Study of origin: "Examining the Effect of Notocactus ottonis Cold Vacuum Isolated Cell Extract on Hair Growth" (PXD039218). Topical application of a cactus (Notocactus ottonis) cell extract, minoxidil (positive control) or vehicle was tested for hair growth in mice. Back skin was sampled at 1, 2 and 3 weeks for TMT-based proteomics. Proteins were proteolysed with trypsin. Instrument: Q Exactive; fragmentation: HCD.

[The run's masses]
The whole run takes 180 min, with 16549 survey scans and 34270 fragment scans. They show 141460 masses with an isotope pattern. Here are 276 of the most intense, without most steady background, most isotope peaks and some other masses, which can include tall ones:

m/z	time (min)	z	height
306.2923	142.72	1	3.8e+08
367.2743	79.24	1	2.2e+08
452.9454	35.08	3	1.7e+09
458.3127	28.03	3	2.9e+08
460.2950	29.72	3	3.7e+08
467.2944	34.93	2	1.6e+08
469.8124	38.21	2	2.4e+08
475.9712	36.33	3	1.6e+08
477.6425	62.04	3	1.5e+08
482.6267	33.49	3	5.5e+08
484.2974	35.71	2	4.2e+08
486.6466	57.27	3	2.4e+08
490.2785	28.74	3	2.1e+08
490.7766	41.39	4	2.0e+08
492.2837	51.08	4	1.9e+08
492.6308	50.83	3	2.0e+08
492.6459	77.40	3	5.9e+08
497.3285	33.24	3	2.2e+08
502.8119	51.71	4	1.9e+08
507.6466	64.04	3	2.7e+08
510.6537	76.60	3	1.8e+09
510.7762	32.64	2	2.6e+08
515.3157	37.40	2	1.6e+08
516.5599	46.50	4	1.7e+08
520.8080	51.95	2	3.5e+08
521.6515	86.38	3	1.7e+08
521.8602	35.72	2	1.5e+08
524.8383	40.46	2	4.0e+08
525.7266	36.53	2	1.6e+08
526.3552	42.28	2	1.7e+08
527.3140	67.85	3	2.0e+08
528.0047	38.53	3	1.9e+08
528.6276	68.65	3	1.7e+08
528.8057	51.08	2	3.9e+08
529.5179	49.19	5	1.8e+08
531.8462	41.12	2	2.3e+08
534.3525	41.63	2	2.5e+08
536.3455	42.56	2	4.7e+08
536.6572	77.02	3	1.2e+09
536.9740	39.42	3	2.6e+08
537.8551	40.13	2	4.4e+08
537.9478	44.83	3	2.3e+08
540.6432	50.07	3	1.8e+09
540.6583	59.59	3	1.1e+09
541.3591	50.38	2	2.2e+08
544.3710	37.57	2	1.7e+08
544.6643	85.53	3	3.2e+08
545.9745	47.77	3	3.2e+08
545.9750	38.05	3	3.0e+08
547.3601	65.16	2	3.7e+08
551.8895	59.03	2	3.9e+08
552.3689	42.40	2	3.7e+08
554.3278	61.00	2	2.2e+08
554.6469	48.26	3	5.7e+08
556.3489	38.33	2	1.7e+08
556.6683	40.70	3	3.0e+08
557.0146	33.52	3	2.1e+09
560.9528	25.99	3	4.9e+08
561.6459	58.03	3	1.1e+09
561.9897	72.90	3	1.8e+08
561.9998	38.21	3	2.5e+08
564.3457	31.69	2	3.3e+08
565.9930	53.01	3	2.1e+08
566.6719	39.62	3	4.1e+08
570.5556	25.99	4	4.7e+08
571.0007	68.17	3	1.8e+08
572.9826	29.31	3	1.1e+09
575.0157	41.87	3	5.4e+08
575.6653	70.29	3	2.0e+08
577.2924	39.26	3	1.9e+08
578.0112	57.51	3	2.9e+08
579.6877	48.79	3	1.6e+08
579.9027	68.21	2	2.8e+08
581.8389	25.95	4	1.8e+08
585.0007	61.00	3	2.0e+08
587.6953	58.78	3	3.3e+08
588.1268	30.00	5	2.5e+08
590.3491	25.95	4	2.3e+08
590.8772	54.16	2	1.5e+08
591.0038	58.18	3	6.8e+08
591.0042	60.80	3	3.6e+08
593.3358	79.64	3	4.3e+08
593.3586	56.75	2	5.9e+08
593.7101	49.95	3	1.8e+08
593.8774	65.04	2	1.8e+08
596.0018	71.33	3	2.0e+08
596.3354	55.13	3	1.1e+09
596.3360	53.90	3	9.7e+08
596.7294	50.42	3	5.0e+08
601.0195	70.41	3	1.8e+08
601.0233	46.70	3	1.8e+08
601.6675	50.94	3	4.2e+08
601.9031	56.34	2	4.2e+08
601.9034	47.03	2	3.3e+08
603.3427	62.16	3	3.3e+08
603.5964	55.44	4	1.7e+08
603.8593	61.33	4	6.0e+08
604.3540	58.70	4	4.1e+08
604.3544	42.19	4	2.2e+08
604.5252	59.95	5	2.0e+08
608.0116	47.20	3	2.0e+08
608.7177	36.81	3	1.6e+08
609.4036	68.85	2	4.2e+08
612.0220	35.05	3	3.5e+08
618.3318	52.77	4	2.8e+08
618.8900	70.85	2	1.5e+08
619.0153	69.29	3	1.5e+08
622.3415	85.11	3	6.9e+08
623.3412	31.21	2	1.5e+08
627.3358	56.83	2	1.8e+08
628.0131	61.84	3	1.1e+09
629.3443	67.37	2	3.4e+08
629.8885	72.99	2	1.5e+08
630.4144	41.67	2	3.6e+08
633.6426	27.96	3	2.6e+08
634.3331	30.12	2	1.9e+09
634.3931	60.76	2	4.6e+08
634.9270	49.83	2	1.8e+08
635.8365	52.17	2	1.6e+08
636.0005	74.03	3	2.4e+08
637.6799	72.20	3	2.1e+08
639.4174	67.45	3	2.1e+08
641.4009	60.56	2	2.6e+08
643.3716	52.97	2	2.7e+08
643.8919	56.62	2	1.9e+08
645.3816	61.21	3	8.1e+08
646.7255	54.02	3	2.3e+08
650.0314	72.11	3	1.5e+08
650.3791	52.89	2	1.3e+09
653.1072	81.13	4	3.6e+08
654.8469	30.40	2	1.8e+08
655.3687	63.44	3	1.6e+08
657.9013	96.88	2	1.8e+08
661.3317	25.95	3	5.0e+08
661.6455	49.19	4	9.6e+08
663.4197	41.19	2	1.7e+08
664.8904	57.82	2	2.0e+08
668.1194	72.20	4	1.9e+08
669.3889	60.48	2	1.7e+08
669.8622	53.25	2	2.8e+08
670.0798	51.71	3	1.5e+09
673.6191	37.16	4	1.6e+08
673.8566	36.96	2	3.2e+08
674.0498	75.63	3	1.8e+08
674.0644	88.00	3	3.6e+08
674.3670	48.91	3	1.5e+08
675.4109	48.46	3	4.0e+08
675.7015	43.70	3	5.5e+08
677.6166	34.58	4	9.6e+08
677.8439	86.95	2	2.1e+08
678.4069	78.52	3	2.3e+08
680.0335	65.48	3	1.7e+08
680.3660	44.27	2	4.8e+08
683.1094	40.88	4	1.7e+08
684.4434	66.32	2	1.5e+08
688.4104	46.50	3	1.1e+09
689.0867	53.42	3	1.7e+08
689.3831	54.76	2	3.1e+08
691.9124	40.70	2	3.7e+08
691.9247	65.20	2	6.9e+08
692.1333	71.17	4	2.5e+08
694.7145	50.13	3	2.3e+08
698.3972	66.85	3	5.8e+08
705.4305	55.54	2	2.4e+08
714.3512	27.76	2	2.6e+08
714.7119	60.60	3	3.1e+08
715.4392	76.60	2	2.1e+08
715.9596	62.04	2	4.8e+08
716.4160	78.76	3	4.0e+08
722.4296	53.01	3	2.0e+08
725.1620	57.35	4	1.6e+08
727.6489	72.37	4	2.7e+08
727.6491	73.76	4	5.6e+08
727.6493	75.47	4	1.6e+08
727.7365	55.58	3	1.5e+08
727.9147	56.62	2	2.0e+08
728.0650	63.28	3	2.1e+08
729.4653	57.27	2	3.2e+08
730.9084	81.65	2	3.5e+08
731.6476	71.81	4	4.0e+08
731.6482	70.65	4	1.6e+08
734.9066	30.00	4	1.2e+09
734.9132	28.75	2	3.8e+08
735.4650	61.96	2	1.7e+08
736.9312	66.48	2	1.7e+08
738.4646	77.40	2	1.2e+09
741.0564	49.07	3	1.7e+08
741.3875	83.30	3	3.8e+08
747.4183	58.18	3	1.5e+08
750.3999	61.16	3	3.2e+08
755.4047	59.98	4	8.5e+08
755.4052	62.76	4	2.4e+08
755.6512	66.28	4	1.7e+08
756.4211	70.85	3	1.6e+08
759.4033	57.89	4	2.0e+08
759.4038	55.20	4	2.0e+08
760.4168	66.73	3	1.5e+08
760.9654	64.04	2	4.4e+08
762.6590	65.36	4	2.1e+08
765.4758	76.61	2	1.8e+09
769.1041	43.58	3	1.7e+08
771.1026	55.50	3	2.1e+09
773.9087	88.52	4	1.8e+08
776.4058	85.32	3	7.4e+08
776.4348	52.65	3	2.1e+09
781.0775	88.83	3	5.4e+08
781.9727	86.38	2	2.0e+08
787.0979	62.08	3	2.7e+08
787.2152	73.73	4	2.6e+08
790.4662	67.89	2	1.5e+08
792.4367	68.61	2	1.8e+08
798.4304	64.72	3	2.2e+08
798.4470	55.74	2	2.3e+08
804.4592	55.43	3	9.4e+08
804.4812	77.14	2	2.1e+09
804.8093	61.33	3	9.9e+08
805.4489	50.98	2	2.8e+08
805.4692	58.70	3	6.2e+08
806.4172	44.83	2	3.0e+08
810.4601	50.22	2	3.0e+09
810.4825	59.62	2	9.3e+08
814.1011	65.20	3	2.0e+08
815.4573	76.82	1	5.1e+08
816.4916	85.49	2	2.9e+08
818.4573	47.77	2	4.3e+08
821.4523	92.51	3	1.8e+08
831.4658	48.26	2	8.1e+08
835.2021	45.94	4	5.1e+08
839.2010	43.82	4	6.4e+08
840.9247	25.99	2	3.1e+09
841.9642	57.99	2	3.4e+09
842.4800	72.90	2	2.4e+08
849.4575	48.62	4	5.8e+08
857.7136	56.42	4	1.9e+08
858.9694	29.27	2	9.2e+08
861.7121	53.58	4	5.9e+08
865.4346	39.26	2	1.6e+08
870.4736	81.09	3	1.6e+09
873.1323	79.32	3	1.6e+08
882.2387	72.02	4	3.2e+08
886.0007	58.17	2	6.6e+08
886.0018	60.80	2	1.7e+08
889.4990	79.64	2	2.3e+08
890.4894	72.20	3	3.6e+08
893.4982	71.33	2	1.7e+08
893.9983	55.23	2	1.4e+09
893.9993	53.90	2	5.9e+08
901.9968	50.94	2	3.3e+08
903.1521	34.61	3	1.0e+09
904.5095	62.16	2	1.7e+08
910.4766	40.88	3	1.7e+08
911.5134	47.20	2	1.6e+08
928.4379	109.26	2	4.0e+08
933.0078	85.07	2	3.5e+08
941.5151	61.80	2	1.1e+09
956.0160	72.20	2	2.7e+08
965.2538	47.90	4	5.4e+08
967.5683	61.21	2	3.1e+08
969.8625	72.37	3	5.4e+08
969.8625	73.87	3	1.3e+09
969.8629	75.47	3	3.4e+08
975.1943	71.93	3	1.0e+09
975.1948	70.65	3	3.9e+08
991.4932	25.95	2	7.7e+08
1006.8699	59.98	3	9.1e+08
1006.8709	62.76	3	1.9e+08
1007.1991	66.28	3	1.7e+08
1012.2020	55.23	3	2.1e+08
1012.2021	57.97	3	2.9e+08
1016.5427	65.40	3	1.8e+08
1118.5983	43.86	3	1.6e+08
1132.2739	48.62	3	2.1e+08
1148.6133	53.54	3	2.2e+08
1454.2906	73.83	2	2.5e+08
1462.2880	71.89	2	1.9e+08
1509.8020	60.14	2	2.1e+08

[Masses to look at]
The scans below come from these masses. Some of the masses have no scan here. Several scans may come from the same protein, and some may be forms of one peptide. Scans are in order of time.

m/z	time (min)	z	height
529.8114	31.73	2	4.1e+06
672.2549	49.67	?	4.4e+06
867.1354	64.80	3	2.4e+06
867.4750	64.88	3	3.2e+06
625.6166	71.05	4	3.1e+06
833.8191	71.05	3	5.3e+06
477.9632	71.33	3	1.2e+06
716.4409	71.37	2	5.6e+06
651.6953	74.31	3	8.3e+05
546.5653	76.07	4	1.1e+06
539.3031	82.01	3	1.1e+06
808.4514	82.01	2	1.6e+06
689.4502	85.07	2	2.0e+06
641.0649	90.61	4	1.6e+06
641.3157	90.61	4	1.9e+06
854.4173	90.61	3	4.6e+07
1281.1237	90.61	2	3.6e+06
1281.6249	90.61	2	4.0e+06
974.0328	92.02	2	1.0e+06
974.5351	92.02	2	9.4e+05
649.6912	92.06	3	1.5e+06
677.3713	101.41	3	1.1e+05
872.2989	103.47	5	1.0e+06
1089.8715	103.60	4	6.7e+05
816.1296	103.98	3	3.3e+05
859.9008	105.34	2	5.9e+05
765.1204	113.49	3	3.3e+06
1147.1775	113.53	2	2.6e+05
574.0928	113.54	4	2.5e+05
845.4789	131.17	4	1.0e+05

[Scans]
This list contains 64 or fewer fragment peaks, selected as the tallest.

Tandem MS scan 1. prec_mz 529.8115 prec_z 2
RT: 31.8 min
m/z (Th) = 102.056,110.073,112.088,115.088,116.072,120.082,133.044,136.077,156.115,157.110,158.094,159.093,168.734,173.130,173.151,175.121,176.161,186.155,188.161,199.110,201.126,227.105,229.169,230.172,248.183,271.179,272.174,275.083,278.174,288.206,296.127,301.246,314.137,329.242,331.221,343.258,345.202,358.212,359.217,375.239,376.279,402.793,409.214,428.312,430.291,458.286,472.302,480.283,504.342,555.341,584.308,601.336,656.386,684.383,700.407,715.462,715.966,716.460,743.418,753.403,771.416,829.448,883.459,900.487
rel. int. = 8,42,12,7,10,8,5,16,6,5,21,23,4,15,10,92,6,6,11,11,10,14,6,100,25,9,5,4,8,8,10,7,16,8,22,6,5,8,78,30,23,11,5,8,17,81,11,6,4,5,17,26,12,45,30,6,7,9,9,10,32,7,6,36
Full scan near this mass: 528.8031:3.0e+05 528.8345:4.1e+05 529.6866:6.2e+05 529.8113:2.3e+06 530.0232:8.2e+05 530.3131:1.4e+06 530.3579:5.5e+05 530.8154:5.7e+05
Fragment assignments: 102.056: E immonium | 112.088: R-NH3 immonium | 157.110: y1-H2O | 158.094: y1-NH3 | 173.130: int. SL-CO | 175.121: y1 | 199.110: int. PE-CO | 201.126: int. SL | 227.105: int. PE | 230.172: intact tag | 271.179: y2-NH3 | 288.206: y2 | 296.127: int. PES-H2O | 314.137: int. PES | 331.221: a1 | 358.212: y3-NH3 | 359.217: b1 | 375.239: y3 | 430.291: a2 | 458.286: b2 | 555.341: b3 | 584.308: y5-NH3 | 601.336: y5 | 656.386: a4 | 684.383: b4 | 700.407: y6 | 743.418: a5 | 753.403: b5-H2O | 771.416: b5
Plausible peptides:
#1 (+229.16)-EVPESLR: confident, 99%
From: Epiplakin (Eppk1, Q8R0W0, Mus musculus)

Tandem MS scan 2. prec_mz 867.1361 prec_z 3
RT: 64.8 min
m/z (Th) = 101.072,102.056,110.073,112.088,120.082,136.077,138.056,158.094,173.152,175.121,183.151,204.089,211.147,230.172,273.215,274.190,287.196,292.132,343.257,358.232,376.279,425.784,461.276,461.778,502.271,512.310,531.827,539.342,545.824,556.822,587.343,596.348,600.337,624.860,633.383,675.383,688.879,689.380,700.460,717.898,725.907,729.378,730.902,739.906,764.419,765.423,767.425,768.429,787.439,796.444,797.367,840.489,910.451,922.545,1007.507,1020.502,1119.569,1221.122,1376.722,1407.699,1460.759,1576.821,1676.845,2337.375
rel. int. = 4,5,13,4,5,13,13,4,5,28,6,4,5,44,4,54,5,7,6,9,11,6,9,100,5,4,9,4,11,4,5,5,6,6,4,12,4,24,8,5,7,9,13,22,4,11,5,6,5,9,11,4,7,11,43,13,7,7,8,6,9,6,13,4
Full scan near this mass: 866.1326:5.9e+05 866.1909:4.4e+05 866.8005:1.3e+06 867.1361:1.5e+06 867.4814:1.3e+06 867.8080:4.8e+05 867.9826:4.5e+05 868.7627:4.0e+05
Fragment assignments: 101.072: Q immonium | 102.056: E immonium | 112.088: R-NH3 immonium | 136.077: Y immonium | 158.094: y1-NH3 | 175.121: y1 | 183.151: int. IP-CO | 211.147: int. IP | 230.172: intact tag | 287.196: b1 | 292.132: int. YQ | 461.778: b4^2+ | 502.271: int. PLYQ | 545.824: b6^2+ | 587.343: b7-H2O^2+ | 596.348: b7^2+ | 624.860: b8^2+ | 689.380: b9^2+ | 730.902: b10-H2O^2+ | 739.906: b10^2+ | 787.439: b11-H2O^2+ | 796.444: b11^2+ | 797.367: y6 | 910.451: y7 | 922.545: b4 | 1007.507: y8 | 1407.699: y12 | 1676.845: y15
Plausible peptides:
#1 (+229.16)-GYK(+229.16)DPATGETIPLYQAMER at M+1: confident, 99%
From: Epiplakin (Eppk1, Q8R0W0, Mus musculus)

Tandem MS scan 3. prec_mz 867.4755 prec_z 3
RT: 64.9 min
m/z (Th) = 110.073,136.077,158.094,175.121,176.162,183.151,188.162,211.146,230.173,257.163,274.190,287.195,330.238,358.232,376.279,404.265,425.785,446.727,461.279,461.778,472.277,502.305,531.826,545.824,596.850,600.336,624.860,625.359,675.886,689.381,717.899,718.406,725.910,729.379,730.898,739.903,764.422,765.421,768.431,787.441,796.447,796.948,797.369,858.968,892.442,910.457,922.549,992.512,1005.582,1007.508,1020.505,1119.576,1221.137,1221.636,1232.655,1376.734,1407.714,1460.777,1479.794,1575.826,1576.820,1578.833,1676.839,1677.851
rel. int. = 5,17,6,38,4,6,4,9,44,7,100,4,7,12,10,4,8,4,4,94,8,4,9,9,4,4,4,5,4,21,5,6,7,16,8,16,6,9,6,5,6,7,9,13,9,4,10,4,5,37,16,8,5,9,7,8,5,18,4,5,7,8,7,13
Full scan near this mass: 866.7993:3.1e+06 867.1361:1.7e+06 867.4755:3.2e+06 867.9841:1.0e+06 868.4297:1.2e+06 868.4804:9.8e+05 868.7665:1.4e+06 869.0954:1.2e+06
Fragment assignments: 136.077: Y immonium | 158.094: y1-NH3 | 175.121: y1 | 183.151: int. IP-CO | 211.146: int. IP | 230.173: intact tag | 287.195: b1 | 404.265: b3^2+ | 446.727: y7-H2O^2+ | 461.778: b4^2+ | 545.824: b6^2+ | 624.860: b8^2+ | 625.359: b8^2+ 13C | 689.381: b9^2+ | 730.898: b10-H2O^2+ | 739.903: b10^2+ | 787.441: b11-H2O^2+ | 796.447: b11^2+ | 796.948: b11^2+ 13C | 797.369: y6 | 892.442: y7-H2O | 910.457: y7 | 922.549: b4 | 1007.508: y8 | 1221.636: y10 | 1407.714: y12 | 1676.839: y15 | 1677.851: y15 13C
Plausible peptides:
#1 (+229.16)-GYK(+229.16)DPATGETIPLYQAMER at M+2: fairly confident, 90%
From: Epiplakin (Eppk1, Q8R0W0, Mus musculus)

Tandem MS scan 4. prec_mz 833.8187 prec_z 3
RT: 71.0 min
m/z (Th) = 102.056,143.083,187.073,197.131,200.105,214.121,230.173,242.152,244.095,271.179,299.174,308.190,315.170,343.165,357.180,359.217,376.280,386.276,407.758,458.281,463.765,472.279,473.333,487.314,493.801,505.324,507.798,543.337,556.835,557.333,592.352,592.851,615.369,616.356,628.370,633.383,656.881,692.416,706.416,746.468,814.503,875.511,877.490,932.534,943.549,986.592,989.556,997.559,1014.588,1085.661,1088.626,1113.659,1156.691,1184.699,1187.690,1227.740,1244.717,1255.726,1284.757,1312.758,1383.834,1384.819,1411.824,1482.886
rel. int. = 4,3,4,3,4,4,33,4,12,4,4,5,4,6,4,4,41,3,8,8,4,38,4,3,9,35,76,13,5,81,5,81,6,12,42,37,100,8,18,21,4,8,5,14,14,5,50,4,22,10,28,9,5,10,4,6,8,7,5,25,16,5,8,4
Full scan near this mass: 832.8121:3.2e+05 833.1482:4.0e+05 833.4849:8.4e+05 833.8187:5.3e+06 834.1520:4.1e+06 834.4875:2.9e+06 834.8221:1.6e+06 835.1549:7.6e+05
Fragment assignments: 102.056: E immonium | 143.083: int. AA | 187.073: int. GE | 200.105: int. AAG | 214.121: int. VGG | 230.173: intact tag | 242.152: int. IQ | 244.095: int. GGE | 299.174: int. VAAG | 308.190: y3-H2O^2+ | 343.165: int. VGGE | 357.180: int. GGEI | 376.280: y1 | 386.276: b1 | 407.758: b5^2+ | 463.765: b6-NH3^2+ | 472.279: b6^2+ | 487.314: y2-H2O | 505.324: y2 | 507.798: b7^2+ | 557.333: b8^2+ | 592.851: b9^2+ | 615.369: y3-H2O | 616.356: y3-NH3 | 628.370: b10^2+ | 633.383: y3 | 656.881: b11^2+ | 706.416: b12^2+ | 746.468: y4 | 814.503: b5 | 875.511: y5 | 877.490: b16^2+ | 932.534: y6 | 943.549: b6 | 986.592: a7 | 989.556: y7 | 997.559: b7-NH3 | 1014.588: b7 | 1085.661: a8 | 1088.626: y8 | 1113.659: b8 | 1184.699: b9 | 1187.690: y9 | 1227.740: a10 | 1244.717: y10 | 1255.726: b10 | 1284.757: a11 | 1312.758: b11 | 1383.834: a12 | 1411.824: b12
Plausible peptides:
#1 (+229.16)-RLSVEEAVAAGVVGGEIQEK(+229.16): confident, 99%
From: Epiplakin (Eppk1, Q8R0W0, Mus musculus)

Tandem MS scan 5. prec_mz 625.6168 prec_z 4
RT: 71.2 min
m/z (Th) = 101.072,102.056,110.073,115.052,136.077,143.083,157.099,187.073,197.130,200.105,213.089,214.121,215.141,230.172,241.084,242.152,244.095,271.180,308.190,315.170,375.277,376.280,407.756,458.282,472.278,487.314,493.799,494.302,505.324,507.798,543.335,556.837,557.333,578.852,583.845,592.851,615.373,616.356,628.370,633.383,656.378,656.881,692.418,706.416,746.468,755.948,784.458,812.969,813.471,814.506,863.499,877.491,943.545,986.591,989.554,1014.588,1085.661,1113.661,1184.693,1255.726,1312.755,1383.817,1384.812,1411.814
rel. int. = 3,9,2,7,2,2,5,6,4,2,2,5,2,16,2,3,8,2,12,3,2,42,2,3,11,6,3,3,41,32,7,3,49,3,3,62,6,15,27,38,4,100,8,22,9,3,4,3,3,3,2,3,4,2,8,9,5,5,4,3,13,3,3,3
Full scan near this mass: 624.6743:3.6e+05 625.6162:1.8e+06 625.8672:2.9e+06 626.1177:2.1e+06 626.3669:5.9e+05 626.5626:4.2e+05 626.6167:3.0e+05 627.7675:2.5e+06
Same neutral mass as scan 4, at another charge and at about the same time. Shared peaks include that scan's b12, b12^2+, b16^2+, y1, y2, y3, y4 and y7.
Fragment assignments: 101.072: Q immonium | 102.056: E immonium | 115.052: int. GG | 143.083: int. AA | 157.099: int. GV | 187.073: int. GE | 200.105: int. AAG | 214.121: int. VGG | 230.172: intact tag | 242.152: int. IQ | 244.095: int. GGE | 308.190: y3-H2O^2+ | 376.280: y1 | 407.756: b5^2+ | 472.278: b6^2+ | 487.314: y2-H2O | 505.324: y2 | 507.798: b7^2+ | 557.333: b8^2+ | 583.845: b9-H2O^2+ | 592.851: b9^2+ | 615.373: y3-H2O | 616.356: y3-NH3 | 628.370: b10^2+ | 633.383: y3 | 656.881: b11^2+ | 706.416: b12^2+ | 746.468: y4 | 755.948: b13^2+ | 784.458: b14^2+ | 812.969: b15^2+ | 813.471: b15^2+ 13C | 814.506: b5 | 877.491: b16^2+ | 943.545: b6 | 986.591: a7 | 989.554: y7 | 1014.588: b7 | 1085.661: a8 | 1113.661: b8 | 1184.693: b9 | 1255.726: b10 | 1312.755: b11 | 1411.814: b12
Plausible peptides:
#1 (+229.16)-RLSVEEAVAAGVVGGEIQEK(+229.16): confident, 99%
From: Epiplakin (Eppk1, Q8R0W0, Mus musculus)

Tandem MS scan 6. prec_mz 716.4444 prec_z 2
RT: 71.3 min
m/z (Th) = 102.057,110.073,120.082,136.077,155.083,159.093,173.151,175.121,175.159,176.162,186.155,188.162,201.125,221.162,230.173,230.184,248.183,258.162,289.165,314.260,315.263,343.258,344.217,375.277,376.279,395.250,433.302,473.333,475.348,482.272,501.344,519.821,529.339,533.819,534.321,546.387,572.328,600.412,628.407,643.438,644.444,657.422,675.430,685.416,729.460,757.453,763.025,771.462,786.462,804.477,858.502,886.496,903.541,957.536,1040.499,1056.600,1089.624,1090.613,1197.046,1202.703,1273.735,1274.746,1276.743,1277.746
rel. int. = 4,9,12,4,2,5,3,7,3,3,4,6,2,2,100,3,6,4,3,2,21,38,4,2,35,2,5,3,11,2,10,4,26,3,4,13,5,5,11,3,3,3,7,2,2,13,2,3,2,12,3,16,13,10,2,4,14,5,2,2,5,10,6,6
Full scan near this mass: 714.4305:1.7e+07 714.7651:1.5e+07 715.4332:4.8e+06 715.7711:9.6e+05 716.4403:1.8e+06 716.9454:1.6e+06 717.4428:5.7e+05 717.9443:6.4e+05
Fragment assignments: 102.057: E immonium | 159.093: W immonium | 230.173: intact tag | 315.263: a1 | 343.258: b1 | 376.279: y1 | 475.348: y2 | 501.344: a2 | 529.339: b2 | 546.387: y3 | 600.412: a3 | 628.407: b3 | 657.422: y4-H2O | 675.430: y4 | 729.460: a4 | 757.453: b4 | 786.462: y5-H2O | 804.477: y5 | 858.502: a5 | 886.496: b5 | 903.541: y6 | 957.536: b6 | 1056.600: b7 | 1089.624: y7
Plausible peptides:
#1 (+229.16)-LWVEEAVK(+229.16): confident, 99%
From: Epiplakin (Eppk1, Q8R0W0, Mus musculus)

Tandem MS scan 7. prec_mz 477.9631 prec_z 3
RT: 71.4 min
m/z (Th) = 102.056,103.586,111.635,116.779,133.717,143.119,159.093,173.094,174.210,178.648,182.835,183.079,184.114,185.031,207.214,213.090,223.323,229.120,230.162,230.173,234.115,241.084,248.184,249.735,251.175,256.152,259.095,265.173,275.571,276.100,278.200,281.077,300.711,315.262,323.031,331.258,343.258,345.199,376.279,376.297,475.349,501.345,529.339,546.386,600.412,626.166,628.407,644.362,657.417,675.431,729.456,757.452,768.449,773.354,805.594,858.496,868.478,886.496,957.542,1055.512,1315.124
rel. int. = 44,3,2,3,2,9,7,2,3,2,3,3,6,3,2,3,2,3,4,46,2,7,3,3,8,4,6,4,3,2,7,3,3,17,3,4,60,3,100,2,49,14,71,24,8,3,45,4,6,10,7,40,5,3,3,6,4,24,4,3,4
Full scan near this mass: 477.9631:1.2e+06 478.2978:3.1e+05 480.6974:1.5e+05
The same neutral mass as scan 6, at another charge and at about the same time. The peaks in common include scan 6's b3, b4, b5, b6, y1, y2, y3 and y4.
Fragment assignments: 102.056: E immonium | 159.093: W immonium | 229.120: int. VE | 230.173: intact tag | 241.084: int. EE-H2O | 259.095: int. EE | 315.262: a1 | 343.258: b1 | 376.279: y1 | 475.349: y2 | 501.345: a2 | 529.339: b2 | 546.386: y3 | 600.412: a3 | 628.407: b3 | 657.417: y4-H2O | 675.431: y4 | 729.456: a4 | 757.452: b4 | 858.496: a5 | 868.478: b5-H2O | 886.496: b5 | 957.542: b6
Plausible peptides:
#1 (+229.16)-LWVEEAVK(+229.16): confident, 99%
From: Epiplakin (Eppk1, Q8R0W0, Mus musculus)

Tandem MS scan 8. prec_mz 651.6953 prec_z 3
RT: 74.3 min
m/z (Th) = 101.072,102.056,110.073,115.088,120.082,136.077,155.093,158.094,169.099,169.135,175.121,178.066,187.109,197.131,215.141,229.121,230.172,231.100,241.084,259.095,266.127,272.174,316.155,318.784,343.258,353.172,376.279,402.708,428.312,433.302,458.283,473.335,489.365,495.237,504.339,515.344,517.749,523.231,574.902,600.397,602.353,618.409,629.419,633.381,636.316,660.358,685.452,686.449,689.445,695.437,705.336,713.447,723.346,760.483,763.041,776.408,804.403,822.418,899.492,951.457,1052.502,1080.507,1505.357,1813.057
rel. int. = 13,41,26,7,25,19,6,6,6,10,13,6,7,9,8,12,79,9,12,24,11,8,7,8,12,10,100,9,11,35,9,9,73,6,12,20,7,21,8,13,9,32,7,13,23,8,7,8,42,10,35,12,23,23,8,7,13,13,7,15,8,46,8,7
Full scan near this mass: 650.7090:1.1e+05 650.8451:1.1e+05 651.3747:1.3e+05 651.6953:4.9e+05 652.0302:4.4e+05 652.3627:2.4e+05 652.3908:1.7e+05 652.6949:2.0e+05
Fragment assignments: 101.072: Q immonium | 102.056: E immonium | 110.073: H immonium | 169.099: int. SV-H2O | 187.109: int. SV | 229.121: int. VE | 230.172: intact tag | 231.100: int. EE-CO | 241.084: int. EE-H2O | 259.095: int. EE | 266.127: b2 | 316.155: int. SVE | 353.172: b7-H2O^2+ | 376.279: y1 | 402.708: b8-H2O^2+ | 489.365: y2 | 495.237: a5 | 523.231: b5 | 600.397: y3-H2O | 618.409: y3 | 636.316: b6 | 689.445: y4 | 705.336: b7-H2O | 723.346: b7 | 760.483: y5 | 804.403: b8-H2O | 822.418: b8 | 951.457: b9 | 1080.507: b10
Plausible peptides:
#1 HQEGALSVEELAAELK(+229.16): confident, 99%
From: Epiplakin (Eppk1, Q8R0W0, Mus musculus)

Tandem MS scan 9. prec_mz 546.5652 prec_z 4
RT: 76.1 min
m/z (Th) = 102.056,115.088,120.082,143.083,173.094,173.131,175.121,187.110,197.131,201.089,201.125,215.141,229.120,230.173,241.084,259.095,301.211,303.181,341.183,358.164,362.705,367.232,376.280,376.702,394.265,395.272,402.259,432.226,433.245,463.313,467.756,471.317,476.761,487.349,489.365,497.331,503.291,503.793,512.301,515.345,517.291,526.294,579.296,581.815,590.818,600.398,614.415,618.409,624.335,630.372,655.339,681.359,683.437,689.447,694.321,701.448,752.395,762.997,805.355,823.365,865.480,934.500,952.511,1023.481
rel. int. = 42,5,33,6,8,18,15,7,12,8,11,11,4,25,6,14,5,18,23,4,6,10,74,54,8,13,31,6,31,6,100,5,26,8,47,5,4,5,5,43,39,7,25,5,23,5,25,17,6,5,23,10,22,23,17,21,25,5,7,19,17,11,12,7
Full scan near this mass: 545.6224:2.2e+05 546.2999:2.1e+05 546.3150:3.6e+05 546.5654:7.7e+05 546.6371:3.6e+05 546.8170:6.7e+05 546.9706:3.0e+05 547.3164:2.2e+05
Fragment assignments: 102.056: E immonium | 115.088: int. AA-CO | 143.083: int. AA | 173.094: int. AE-CO | 173.131: int. LS-CO | 187.110: int. SV | 201.089: int. AE | 201.125: int. LS | 229.120: int. VE | 230.173: intact tag | 241.084: int. EE-H2O | 259.095: int. EE | 341.183: b4^2+ | 358.164: int. VEE | 367.232: b1 | 376.280: y1 | 376.702: b5^2+ | 433.245: b6^2+ | 467.756: b7-H2O^2+ | 476.761: b7^2+ | 489.365: y2 | 517.291: b8-H2O^2+ | 526.294: b8^2+ | 581.815: b9-H2O^2+ | 590.818: b9^2+ | 600.398: y3-H2O | 618.409: y3 | 624.335: b3 | 655.339: b10^2+ | 681.359: b4 | 689.447: y4 | 752.395: b5 | 865.480: b6 | 934.500: b7-H2O | 952.511: b7
Plausible peptides:
#1 (+229.16)-HQEGALSVEELAAELK(+229.16) at M+1: confident, 99%
From: Epiplakin (Eppk1, Q8R0W0, Mus musculus)

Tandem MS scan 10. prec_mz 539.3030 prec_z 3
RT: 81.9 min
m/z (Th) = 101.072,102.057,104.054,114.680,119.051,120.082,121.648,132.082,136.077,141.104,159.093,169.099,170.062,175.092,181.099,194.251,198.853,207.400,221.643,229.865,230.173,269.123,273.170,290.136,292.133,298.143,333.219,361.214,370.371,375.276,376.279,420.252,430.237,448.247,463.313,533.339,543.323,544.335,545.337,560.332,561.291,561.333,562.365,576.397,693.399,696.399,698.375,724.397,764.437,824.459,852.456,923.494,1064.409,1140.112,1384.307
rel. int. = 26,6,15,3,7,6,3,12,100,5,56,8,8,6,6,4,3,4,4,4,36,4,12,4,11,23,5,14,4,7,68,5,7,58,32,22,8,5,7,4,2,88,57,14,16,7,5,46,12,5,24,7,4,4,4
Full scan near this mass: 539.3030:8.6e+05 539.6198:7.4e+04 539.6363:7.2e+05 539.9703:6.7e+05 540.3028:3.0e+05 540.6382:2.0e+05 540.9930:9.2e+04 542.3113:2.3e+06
Fragment assignments: 101.072: Q immonium | 104.054: M immonium | 136.077: Y immonium | 159.093: W immonium | 230.173: intact tag | 273.170: y2-NH3^2+ | 292.133: int. YQ | 333.219: a1 | 361.214: b1 | 376.279: y1 | 420.252: a2 | 430.237: b2-H2O | 448.247: b2 | 533.339: a3 | 543.323: b3-H2O | 545.337: y2-NH3 | 561.333: b3 | 562.365: y2 | 693.399: y3 | 696.399: a4 | 724.397: b4 | 764.437: y4 | 824.459: a5 | 852.456: b5 | 923.494: b6
Plausible peptides:
#1 (+229.16)-MSIYQAMWK(+229.16): confident, 99%
From: Epiplakin (Eppk1, Q8R0W0, Mus musculus)

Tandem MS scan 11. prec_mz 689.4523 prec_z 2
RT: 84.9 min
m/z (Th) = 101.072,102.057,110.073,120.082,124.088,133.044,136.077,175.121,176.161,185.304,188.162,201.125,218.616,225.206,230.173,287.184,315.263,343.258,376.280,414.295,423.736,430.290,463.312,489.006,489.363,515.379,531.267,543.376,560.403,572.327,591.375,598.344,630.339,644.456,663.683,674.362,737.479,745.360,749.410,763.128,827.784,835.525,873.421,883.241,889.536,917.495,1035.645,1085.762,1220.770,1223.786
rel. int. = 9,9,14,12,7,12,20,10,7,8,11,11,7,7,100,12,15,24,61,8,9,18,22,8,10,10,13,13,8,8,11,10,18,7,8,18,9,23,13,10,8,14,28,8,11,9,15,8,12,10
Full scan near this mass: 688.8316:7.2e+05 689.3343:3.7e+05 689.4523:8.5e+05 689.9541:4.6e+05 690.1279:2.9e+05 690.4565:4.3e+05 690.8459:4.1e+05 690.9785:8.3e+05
Fragment assignments: 101.072: Q immonium | 120.082: F immonium | 230.173: intact tag | 315.263: a1 | 343.258: b1 | 376.280: y1 | 430.290: b2 | 489.363: y2 | 515.379: a3 | 543.376: b3 | 560.403: y3 | 835.525: y5 | 889.536: b6 | 1035.645: y7
Plausible peptides:
#1 (+229.16)-LSLFQAIK(+229.16): confident, 99%
From: Epiplakin (Eppk1, Q8R0W0, Mus musculus)
Likely co-fragmented peptide: (+229.16)-GEDVDQLITC(+57.02)IQSK(+229.16)/3 at m/z 688.71, with 463.312: y2 | 531.267: b3 | 591.375: y3 | 630.339: b4 | 745.360: b5 | 873.421: b6

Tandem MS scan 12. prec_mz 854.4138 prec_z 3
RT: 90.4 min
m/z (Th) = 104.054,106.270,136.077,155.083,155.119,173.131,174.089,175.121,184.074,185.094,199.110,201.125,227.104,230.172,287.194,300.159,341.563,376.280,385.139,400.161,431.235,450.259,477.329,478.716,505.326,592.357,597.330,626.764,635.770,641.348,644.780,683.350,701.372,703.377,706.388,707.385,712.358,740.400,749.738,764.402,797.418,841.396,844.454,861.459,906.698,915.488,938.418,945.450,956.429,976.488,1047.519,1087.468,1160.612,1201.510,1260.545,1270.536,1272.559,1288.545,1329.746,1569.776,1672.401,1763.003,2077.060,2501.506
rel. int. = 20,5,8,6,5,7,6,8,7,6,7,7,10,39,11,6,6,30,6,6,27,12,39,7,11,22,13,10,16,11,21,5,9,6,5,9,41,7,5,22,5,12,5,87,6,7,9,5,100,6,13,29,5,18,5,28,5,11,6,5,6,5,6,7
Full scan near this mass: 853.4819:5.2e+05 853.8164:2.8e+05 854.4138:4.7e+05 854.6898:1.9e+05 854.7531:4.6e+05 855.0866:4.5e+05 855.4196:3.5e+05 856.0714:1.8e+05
Fragment assignments: 104.054: M immonium | 136.077: Y immonium | 155.083: int. PG | 173.131: int. SI-CO | 201.125: int. SI | 230.172: intact tag | 287.194: b1 | 300.159: int. LAD | 376.280: y1 | 385.139: int. DPGD | 431.235: y6^2+ | 450.259: b2 | 477.329: y2 | 592.357: y3 | 597.330: b3 | 707.385: y4 | 712.358: b4 | 764.402: y5 | 841.396: b5 | 861.459: y6 | 938.418: b6-H2O | 956.429: b6 | 976.488: y7 | 1047.519: y8 | 1087.468: b7 | 1160.612: y9 | 1201.510: b8 | 1260.545: a9 | 1270.536: b9-H2O | 1288.545: b9
Plausible peptides:
#1 (+229.16)-GYFDEDMNSILADPGDDTK(+229.16): confident, 99%
From: Epiplakin (Eppk1, Q8R0W0, Mus musculus)

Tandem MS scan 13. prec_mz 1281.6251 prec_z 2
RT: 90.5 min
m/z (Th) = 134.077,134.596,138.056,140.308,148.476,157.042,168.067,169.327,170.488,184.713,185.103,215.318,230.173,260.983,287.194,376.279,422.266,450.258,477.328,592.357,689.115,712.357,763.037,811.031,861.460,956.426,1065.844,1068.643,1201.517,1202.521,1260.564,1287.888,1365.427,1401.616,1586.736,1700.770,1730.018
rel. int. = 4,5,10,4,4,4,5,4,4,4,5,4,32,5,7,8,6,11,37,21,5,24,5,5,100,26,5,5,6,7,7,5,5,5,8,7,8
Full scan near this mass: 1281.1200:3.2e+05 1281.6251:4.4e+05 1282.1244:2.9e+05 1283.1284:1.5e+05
Fragment assignments: 230.173: intact tag | 287.194: b1 | 376.279: y1 | 422.266: a2 | 450.258: b2 | 477.328: y2 | 592.357: y3 | 712.357: b4 | 861.460: y6 | 956.426: b6 | 1201.517: b8 | 1202.521: b8 13C | 1700.770: b13
Plausible peptides:
#1 (+229.16)-GYFDEDMNSILADPGDDTK(+229.16) at M+1: confident, 99%
From: Epiplakin (Eppk1, Q8R0W0, Mus musculus)

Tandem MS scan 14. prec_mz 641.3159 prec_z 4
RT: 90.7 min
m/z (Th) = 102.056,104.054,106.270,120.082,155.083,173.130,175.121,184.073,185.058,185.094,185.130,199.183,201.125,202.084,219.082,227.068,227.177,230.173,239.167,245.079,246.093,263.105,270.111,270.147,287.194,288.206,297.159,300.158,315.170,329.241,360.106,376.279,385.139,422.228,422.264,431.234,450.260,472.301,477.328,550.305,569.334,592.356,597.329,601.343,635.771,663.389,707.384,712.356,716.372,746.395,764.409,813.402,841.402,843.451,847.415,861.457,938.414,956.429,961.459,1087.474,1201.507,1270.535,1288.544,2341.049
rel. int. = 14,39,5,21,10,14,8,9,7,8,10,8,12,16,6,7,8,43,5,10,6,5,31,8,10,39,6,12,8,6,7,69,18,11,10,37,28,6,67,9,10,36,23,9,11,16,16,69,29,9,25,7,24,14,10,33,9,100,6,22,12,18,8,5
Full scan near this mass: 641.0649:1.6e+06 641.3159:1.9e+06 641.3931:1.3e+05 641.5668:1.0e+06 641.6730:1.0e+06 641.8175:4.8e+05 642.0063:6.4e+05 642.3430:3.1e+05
Fragment assignments: 102.056: E immonium | 104.054: M immonium | 120.082: F immonium | 155.083: int. PG | 173.130: int. SI-CO | 184.073: int. NS-H2O | 185.130: int. LA | 199.183: int. IL-CO | 201.125: int. SI | 202.084: int. NS | 227.068: int. DE-H2O | 227.177: int. IL | 230.173: intact tag | 239.167: y2^2+ | 245.079: int. DE | 246.093: int. MN | 263.105: int. FD | 270.111: int. DPG | 287.194: b1 | 297.159: int. NSI-H2O | 300.158: int. LAD | 315.170: int. NSI | 360.106: int. DED | 376.279: y1 | 385.139: int. DPGD | 422.228: y6-H2O^2+ | 422.264: a2 | 431.234: y6^2+ | 450.260: b2 | 477.328: y2 | 569.334: a3 | 592.356: y3 | 597.329: b3 | 707.384: y4 | 712.356: b4 | 746.395: y5-H2O | 764.409: y5 | 813.402: a5 | 841.402: b5 | 843.451: y6-H2O | 861.457: y6 | 938.414: b6-H2O | 956.429: b6 | 1087.474: b7 | 1201.507: b8 | 1270.535: b9-H2O | 1288.544: b9
Plausible peptides:
#1 (+229.16)-GYFDEDMNSILADPGDDTK(+229.16) at M+1: confident, 99%
From: Epiplakin (Eppk1, Q8R0W0, Mus musculus)

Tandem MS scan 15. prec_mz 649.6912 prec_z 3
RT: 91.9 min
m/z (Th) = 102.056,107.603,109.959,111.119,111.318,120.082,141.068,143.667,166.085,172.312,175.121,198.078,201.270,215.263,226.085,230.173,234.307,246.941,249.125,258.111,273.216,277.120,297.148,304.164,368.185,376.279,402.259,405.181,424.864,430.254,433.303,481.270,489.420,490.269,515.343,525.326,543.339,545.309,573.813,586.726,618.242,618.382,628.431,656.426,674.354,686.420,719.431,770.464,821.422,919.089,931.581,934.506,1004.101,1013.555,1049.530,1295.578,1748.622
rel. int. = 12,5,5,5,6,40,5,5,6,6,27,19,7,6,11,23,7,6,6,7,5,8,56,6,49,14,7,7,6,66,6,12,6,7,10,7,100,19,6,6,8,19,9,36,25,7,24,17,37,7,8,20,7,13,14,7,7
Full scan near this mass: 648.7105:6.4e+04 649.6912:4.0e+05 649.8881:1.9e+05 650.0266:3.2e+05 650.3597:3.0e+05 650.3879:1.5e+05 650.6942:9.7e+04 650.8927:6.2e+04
Fragment assignments: 102.056: E immonium | 120.082: F immonium | 175.121: y1 | 230.173: intact tag | 249.125: int. FE-CO | 258.111: int. EQ | 273.216: a1 | 277.120: int. FE | 304.164: y2 | 402.259: a2 | 405.181: int. FEQ | 430.254: b2 | 515.343: a3 | 525.326: b3-H2O | 543.339: b3 | 545.309: y4 | 628.431: a4 | 656.426: b4 | 674.354: y5 | 770.464: b5 | 821.422: y6 | 934.506: y7 | 1013.555: b7 | 1049.530: y8
Plausible peptides:
#1 (+229.16)-AEIINQDLFEQLER: confident, 99%
From: Epiplakin (Eppk1, Q8R0W0, Mus musculus)

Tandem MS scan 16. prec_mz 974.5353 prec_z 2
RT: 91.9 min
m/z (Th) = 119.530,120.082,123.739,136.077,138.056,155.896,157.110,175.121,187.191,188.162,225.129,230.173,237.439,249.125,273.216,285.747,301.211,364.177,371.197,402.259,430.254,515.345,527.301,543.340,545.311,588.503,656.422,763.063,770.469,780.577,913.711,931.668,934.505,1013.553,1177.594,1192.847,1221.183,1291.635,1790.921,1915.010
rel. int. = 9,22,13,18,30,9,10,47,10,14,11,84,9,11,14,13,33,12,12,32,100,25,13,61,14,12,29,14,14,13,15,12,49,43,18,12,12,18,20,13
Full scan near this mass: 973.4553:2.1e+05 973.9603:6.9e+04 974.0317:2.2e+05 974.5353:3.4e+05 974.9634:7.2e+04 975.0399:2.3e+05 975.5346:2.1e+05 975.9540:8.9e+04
Fragment assignments: 120.082: F immonium | 157.110: y1-H2O | 175.121: y1 | 230.173: intact tag | 273.216: a1 | 301.211: b1 | 371.197: int. EQL | 402.259: a2 | 430.254: b2 | 515.345: a3 | 527.301: y4-H2O | 543.340: b3 | 545.311: y4 | 656.422: b4 | 770.469: b5 | 934.505: y7 | 1013.553: b7 | 1177.594: y9 | 1291.635: y10
Plausible peptides:
#1 (+229.16)-AEIINQDLFEQLER at M+1: confident, 99%
From: Epiplakin (Eppk1, Q8R0W0, Mus musculus)

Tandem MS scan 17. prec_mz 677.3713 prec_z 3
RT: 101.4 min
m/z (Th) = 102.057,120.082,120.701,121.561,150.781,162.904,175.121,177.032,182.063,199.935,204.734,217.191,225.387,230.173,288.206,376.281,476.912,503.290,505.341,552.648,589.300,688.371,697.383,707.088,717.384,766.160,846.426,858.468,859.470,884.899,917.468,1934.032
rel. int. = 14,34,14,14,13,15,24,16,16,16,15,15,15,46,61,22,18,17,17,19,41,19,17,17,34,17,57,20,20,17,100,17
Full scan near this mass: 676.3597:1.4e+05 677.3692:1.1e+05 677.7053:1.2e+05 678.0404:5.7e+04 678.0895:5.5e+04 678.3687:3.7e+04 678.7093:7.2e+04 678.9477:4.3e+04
Fragment assignments: 102.057: E immonium | 175.121: y1 | 230.173: intact tag | 288.206: y2 | 503.290: b2 | 589.300: y5 | 688.371: y6 | 717.384: b4 | 846.426: b5 | 858.468: y8 | 859.470: y8 13C | 917.468: b6
Plausible peptides:
#1 (+229.16)-LC(+57.02)VDEAIAAGLVGEDLR: confident, 99%
From: Epiplakin (Eppk1, Q8R0W0, Mus musculus)

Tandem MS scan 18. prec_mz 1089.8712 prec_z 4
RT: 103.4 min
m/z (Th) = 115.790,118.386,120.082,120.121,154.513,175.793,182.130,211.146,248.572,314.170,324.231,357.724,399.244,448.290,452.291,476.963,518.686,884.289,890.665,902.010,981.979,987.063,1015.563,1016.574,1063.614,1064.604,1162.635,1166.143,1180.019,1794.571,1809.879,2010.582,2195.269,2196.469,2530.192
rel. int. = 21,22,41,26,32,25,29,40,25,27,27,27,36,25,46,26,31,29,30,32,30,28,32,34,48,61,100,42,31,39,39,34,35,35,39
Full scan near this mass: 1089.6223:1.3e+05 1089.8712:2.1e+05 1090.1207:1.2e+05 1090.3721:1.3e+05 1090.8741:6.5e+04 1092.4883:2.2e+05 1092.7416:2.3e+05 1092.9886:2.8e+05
Fragment assignments: 120.082: F immonium | 314.170: int. VVD | 324.231: int. PLL | 452.291: int. PLLQ | 902.010: y14^2+ | 1015.563: b8 | 1016.574: b8 13C | 1063.614: y7 | 1162.635: b9 | 1166.143: y20^2+
Plausible peptides:
#1 (+229.16)-GLVTQSEAFPLLQVQLATGGVVDPVHGVHLPQEVAYK(+229.16) at M+1: tentative, 60%
From: Epiplakin (Eppk1, Q8R0W0, Mus musculus), if the peptide is right

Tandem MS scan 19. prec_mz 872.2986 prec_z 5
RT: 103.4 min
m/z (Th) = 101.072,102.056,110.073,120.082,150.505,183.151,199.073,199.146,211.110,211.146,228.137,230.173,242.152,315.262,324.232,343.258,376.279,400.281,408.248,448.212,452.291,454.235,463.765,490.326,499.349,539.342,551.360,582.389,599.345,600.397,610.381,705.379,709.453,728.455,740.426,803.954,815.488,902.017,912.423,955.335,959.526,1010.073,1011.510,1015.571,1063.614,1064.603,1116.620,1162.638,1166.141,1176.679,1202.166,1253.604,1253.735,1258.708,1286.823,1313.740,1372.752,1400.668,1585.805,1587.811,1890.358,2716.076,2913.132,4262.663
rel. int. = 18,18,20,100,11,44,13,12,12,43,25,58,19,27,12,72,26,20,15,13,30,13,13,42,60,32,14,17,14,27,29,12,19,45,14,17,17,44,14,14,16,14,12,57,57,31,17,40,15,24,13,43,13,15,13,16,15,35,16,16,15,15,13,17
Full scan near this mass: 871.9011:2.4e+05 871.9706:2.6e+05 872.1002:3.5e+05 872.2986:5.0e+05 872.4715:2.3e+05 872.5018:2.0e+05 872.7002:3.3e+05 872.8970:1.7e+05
Fragment assignments: 101.072: Q immonium | 102.056: E immonium | 110.073: H immonium | 120.082: F immonium | 183.151: int. PL-CO | 199.146: int. VV | 211.146: int. PL | 228.137: int. QV | 230.173: intact tag | 242.152: int. LQ | 324.232: int. PLL | 376.279: y1 | 400.281: b2 | 452.291: int. PLLQ | 454.235: int. PQEV | 499.349: b3 | 539.342: y2 | 551.360: int. PLLQV | 582.389: b4-H2O | 600.397: b4 | 610.381: y3 | 709.453: y4 | 728.455: b5 | 803.954: y12^2+ | 815.488: b6 | 902.017: y14^2+ | 959.526: y15^2+ | 1015.571: b8 | 1063.614: y7 | 1162.638: b9 | 1166.141: y20^2+ | 1176.679: y8 | 1313.740: y9
Plausible peptides:
#1 (+229.16)-GLVTQSEAFPLLQVQLATGGVVDPVHGVHLPQEVAYK(+229.16) at M+2: fairly confident, 95%
From: Epiplakin (Eppk1, Q8R0W0, Mus musculus)

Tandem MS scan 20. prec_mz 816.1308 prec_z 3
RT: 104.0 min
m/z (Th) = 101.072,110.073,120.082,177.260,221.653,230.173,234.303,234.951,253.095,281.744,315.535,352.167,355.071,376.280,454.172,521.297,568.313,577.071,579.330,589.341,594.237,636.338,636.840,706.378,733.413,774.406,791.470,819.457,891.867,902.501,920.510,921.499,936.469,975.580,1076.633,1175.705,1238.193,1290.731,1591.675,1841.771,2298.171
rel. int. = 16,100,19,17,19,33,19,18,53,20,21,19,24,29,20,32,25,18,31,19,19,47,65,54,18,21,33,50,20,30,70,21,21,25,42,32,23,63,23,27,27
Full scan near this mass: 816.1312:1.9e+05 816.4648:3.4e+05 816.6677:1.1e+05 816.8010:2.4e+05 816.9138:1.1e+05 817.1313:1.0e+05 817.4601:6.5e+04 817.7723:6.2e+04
Fragment assignments: 101.072: Q immonium | 110.073: H immonium | 230.173: intact tag | 253.095: int. HD | 521.297: b2 | 636.338: b10^2+ | 636.840: b10^2+ 13C | 706.378: b5 | 791.470: a6 | 819.457: b6 | 902.501: b7-H2O | 920.510: b7 | 975.580: y9 | 1076.633: y10 | 1175.705: y11 | 1290.731: y12
Plausible peptides:
#1 (+229.16)-YQAGGLTVHDVTTTLTSLLAR: fairly confident, 90%
From: Epiplakin (Eppk1, Q8R0W0, Mus musculus)

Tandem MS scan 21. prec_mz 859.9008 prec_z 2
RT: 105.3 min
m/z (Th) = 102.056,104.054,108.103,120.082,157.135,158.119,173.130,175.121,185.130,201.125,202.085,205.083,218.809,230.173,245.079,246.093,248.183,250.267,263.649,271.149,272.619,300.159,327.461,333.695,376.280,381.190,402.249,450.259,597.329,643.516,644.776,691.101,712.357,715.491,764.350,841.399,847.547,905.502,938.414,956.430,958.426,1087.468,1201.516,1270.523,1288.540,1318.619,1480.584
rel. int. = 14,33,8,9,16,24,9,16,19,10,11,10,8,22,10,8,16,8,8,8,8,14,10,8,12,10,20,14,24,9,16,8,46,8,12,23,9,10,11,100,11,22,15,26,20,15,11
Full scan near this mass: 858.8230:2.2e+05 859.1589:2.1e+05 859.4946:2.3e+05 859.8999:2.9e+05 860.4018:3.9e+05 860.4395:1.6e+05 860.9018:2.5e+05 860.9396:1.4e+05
Compared with scan 12, the neutral mass is about 842.43 Da lighter. The peaks in common include scan 12's b2, b3, b4, b5, b6, b7, b8 and b9. Moved by the same mass: that scan's y8 to 205.083 (y2 here).
Fragment assignments: 102.056: E immonium | 104.054: M immonium | 120.082: F immonium | 157.135: int. LA-CO | 173.130: int. SI-CO | 185.130: int. LA | 201.125: int. SI | 202.085: int. NS | 205.083: y2 | 230.173: intact tag | 245.079: int. DE | 246.093: int. MN | 300.159: y3-H2O | 450.259: b2 | 597.329: b3 | 712.357: b4 | 841.399: b5 | 938.414: b6-H2O | 956.430: b6 | 1087.468: b7 | 1201.516: b8 | 1270.523: b9-H2O | 1288.540: b9
Plausible peptides:
#1 (+229.16)-GYFDEDMNSILAD: confident, 99%
From: Epiplakin (Eppk1, Q8R0W0, Mus musculus)

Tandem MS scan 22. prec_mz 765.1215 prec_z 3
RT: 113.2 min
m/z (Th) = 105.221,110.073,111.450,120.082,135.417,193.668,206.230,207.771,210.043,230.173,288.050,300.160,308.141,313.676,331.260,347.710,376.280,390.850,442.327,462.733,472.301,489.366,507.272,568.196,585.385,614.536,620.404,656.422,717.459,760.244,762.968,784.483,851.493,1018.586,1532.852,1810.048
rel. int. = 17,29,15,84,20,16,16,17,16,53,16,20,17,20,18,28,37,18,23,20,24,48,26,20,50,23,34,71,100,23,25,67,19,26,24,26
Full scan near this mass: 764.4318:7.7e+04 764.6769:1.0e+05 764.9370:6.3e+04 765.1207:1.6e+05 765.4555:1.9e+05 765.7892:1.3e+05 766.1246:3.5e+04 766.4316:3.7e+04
Fragment assignments: 120.082: F immonium | 230.173: intact tag | 376.280: y1 | 472.301: b2 | 489.366: y2 | 585.385: b3 | 620.404: y3 | 656.422: b4 | 717.459: y4 | 784.483: b5 | 1018.586: b7
Plausible peptides:
#1 (+229.16)-ELLAQFSSGSLTLPMLK(+229.16): confident, 99%
From: Epiplakin (Eppk1, Q8R0W0, Mus musculus)

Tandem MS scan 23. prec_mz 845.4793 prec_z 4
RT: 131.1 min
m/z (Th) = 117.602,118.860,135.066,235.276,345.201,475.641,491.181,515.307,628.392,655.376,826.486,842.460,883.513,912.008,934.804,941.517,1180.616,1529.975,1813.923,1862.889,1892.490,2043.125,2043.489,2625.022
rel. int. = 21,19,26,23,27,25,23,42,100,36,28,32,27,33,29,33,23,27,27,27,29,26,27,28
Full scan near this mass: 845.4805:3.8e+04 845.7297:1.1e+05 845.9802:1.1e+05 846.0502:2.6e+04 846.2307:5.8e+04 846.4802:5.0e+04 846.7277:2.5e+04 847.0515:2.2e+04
Fragment assignments: 345.201: b1 | 515.307: b3 | 628.392: b4 | 826.486: b6 | 842.460: y7 | 883.513: b7 | 941.517: y8
Plausible peptides:
#1 (+229.16)-DGLLPTGLGQQLLEAQVASGFLVNPLTNQR: tentative, 60%
From: Epiplakin (Eppk1, Q8R0W0, Mus musculus), if the peptide is right

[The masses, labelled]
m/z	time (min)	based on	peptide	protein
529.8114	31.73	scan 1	(+229.16)-EVPESLR	Eppk1
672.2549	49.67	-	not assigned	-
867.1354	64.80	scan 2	(+229.16)-GYK(+229.16)DPATGETIPLYQAMER at M+1	Eppk1
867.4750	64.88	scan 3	(+229.16)-GYK(+229.16)DPATGETIPLYQAMER at M+2	Eppk1
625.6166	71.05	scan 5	(+229.16)-RLSVEEAVAAGVVGGEIQEK(+229.16)	Eppk1
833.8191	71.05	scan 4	(+229.16)-RLSVEEAVAAGVVGGEIQEK(+229.16)	Eppk1
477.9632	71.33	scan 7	(+229.16)-LWVEEAVK(+229.16)	Eppk1
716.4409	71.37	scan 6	(+229.16)-LWVEEAVK(+229.16)	Eppk1
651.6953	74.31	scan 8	HQEGALSVEELAAELK(+229.16)	Eppk1
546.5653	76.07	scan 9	(+229.16)-HQEGALSVEELAAELK(+229.16) at M+1	Eppk1
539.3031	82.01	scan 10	(+229.16)-MSIYQAMWK(+229.16)	Eppk1
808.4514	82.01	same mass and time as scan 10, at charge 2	(+229.16)-MSIYQAMWK(+229.16)	Eppk1
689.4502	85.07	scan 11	(+229.16)-LSLFQAIK(+229.16)	Eppk1
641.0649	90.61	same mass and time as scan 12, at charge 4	(+229.16)-GYFDEDMNSILADPGDDTK(+229.16)	Eppk1
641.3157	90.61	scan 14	(+229.16)-GYFDEDMNSILADPGDDTK(+229.16) at M+1	Eppk1
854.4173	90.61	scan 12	(+229.16)-GYFDEDMNSILADPGDDTK(+229.16)	Eppk1
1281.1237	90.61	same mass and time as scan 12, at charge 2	(+229.16)-GYFDEDMNSILADPGDDTK(+229.16)	Eppk1
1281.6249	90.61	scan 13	(+229.16)-GYFDEDMNSILADPGDDTK(+229.16) at M+1	Eppk1
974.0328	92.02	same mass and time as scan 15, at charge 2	(+229.16)-AEIINQDLFEQLER	Eppk1
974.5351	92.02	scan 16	(+229.16)-AEIINQDLFEQLER at M+1	Eppk1
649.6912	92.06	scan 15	(+229.16)-AEIINQDLFEQLER	Eppk1
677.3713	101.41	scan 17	(+229.16)-LC(+57.02)VDEAIAAGLVGEDLR	Eppk1
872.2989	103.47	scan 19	(+229.16)-GLVTQSEAFPLLQVQLATGGVVDPVHGVHLPQEVAYK(+229.16) at M+2	Eppk1
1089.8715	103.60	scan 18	(+229.16)-GLVTQSEAFPLLQVQLATGGVVDPVHGVHLPQEVAYK(+229.16) at M+1 (uncertain)	Eppk1, if the peptide is right
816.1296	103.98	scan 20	(+229.16)-YQAGGLTVHDVTTTLTSLLAR	Eppk1
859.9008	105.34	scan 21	(+229.16)-GYFDEDMNSILAD	Eppk1
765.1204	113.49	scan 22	(+229.16)-ELLAQFSSGSLTLPMLK(+229.16)	Eppk1
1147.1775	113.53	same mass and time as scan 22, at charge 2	(+229.16)-ELLAQFSSGSLTLPMLK(+229.16)	Eppk1
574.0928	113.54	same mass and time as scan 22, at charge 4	(+229.16)-ELLAQFSSGSLTLPMLK(+229.16)	Eppk1
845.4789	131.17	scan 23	(+229.16)-DGLLPTGLGQQLLEAQVASGFLVNPLTNQR (uncertain)	Eppk1, if the peptide is right

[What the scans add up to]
- Scans 1, 2, 3, 4, 5, 6, 7, 8, 9, 10, 11, 12, 13, 14, 15, 16, 17, 19, 20, 21 and 22: 14 peptides of Epiplakin (Eppk1, Q8R0W0, Mus musculus). These scans cover residues 138-145, 344-351, 539-554, 583-596, 1353-1389, 1957-1973, 1985-2003, 2251-2259, 2288-2307, 2374-2392, 2470-2476, 2483-2503 and 2552-2568 of its 6548 residues. Scans 18 and 23 may belong here too.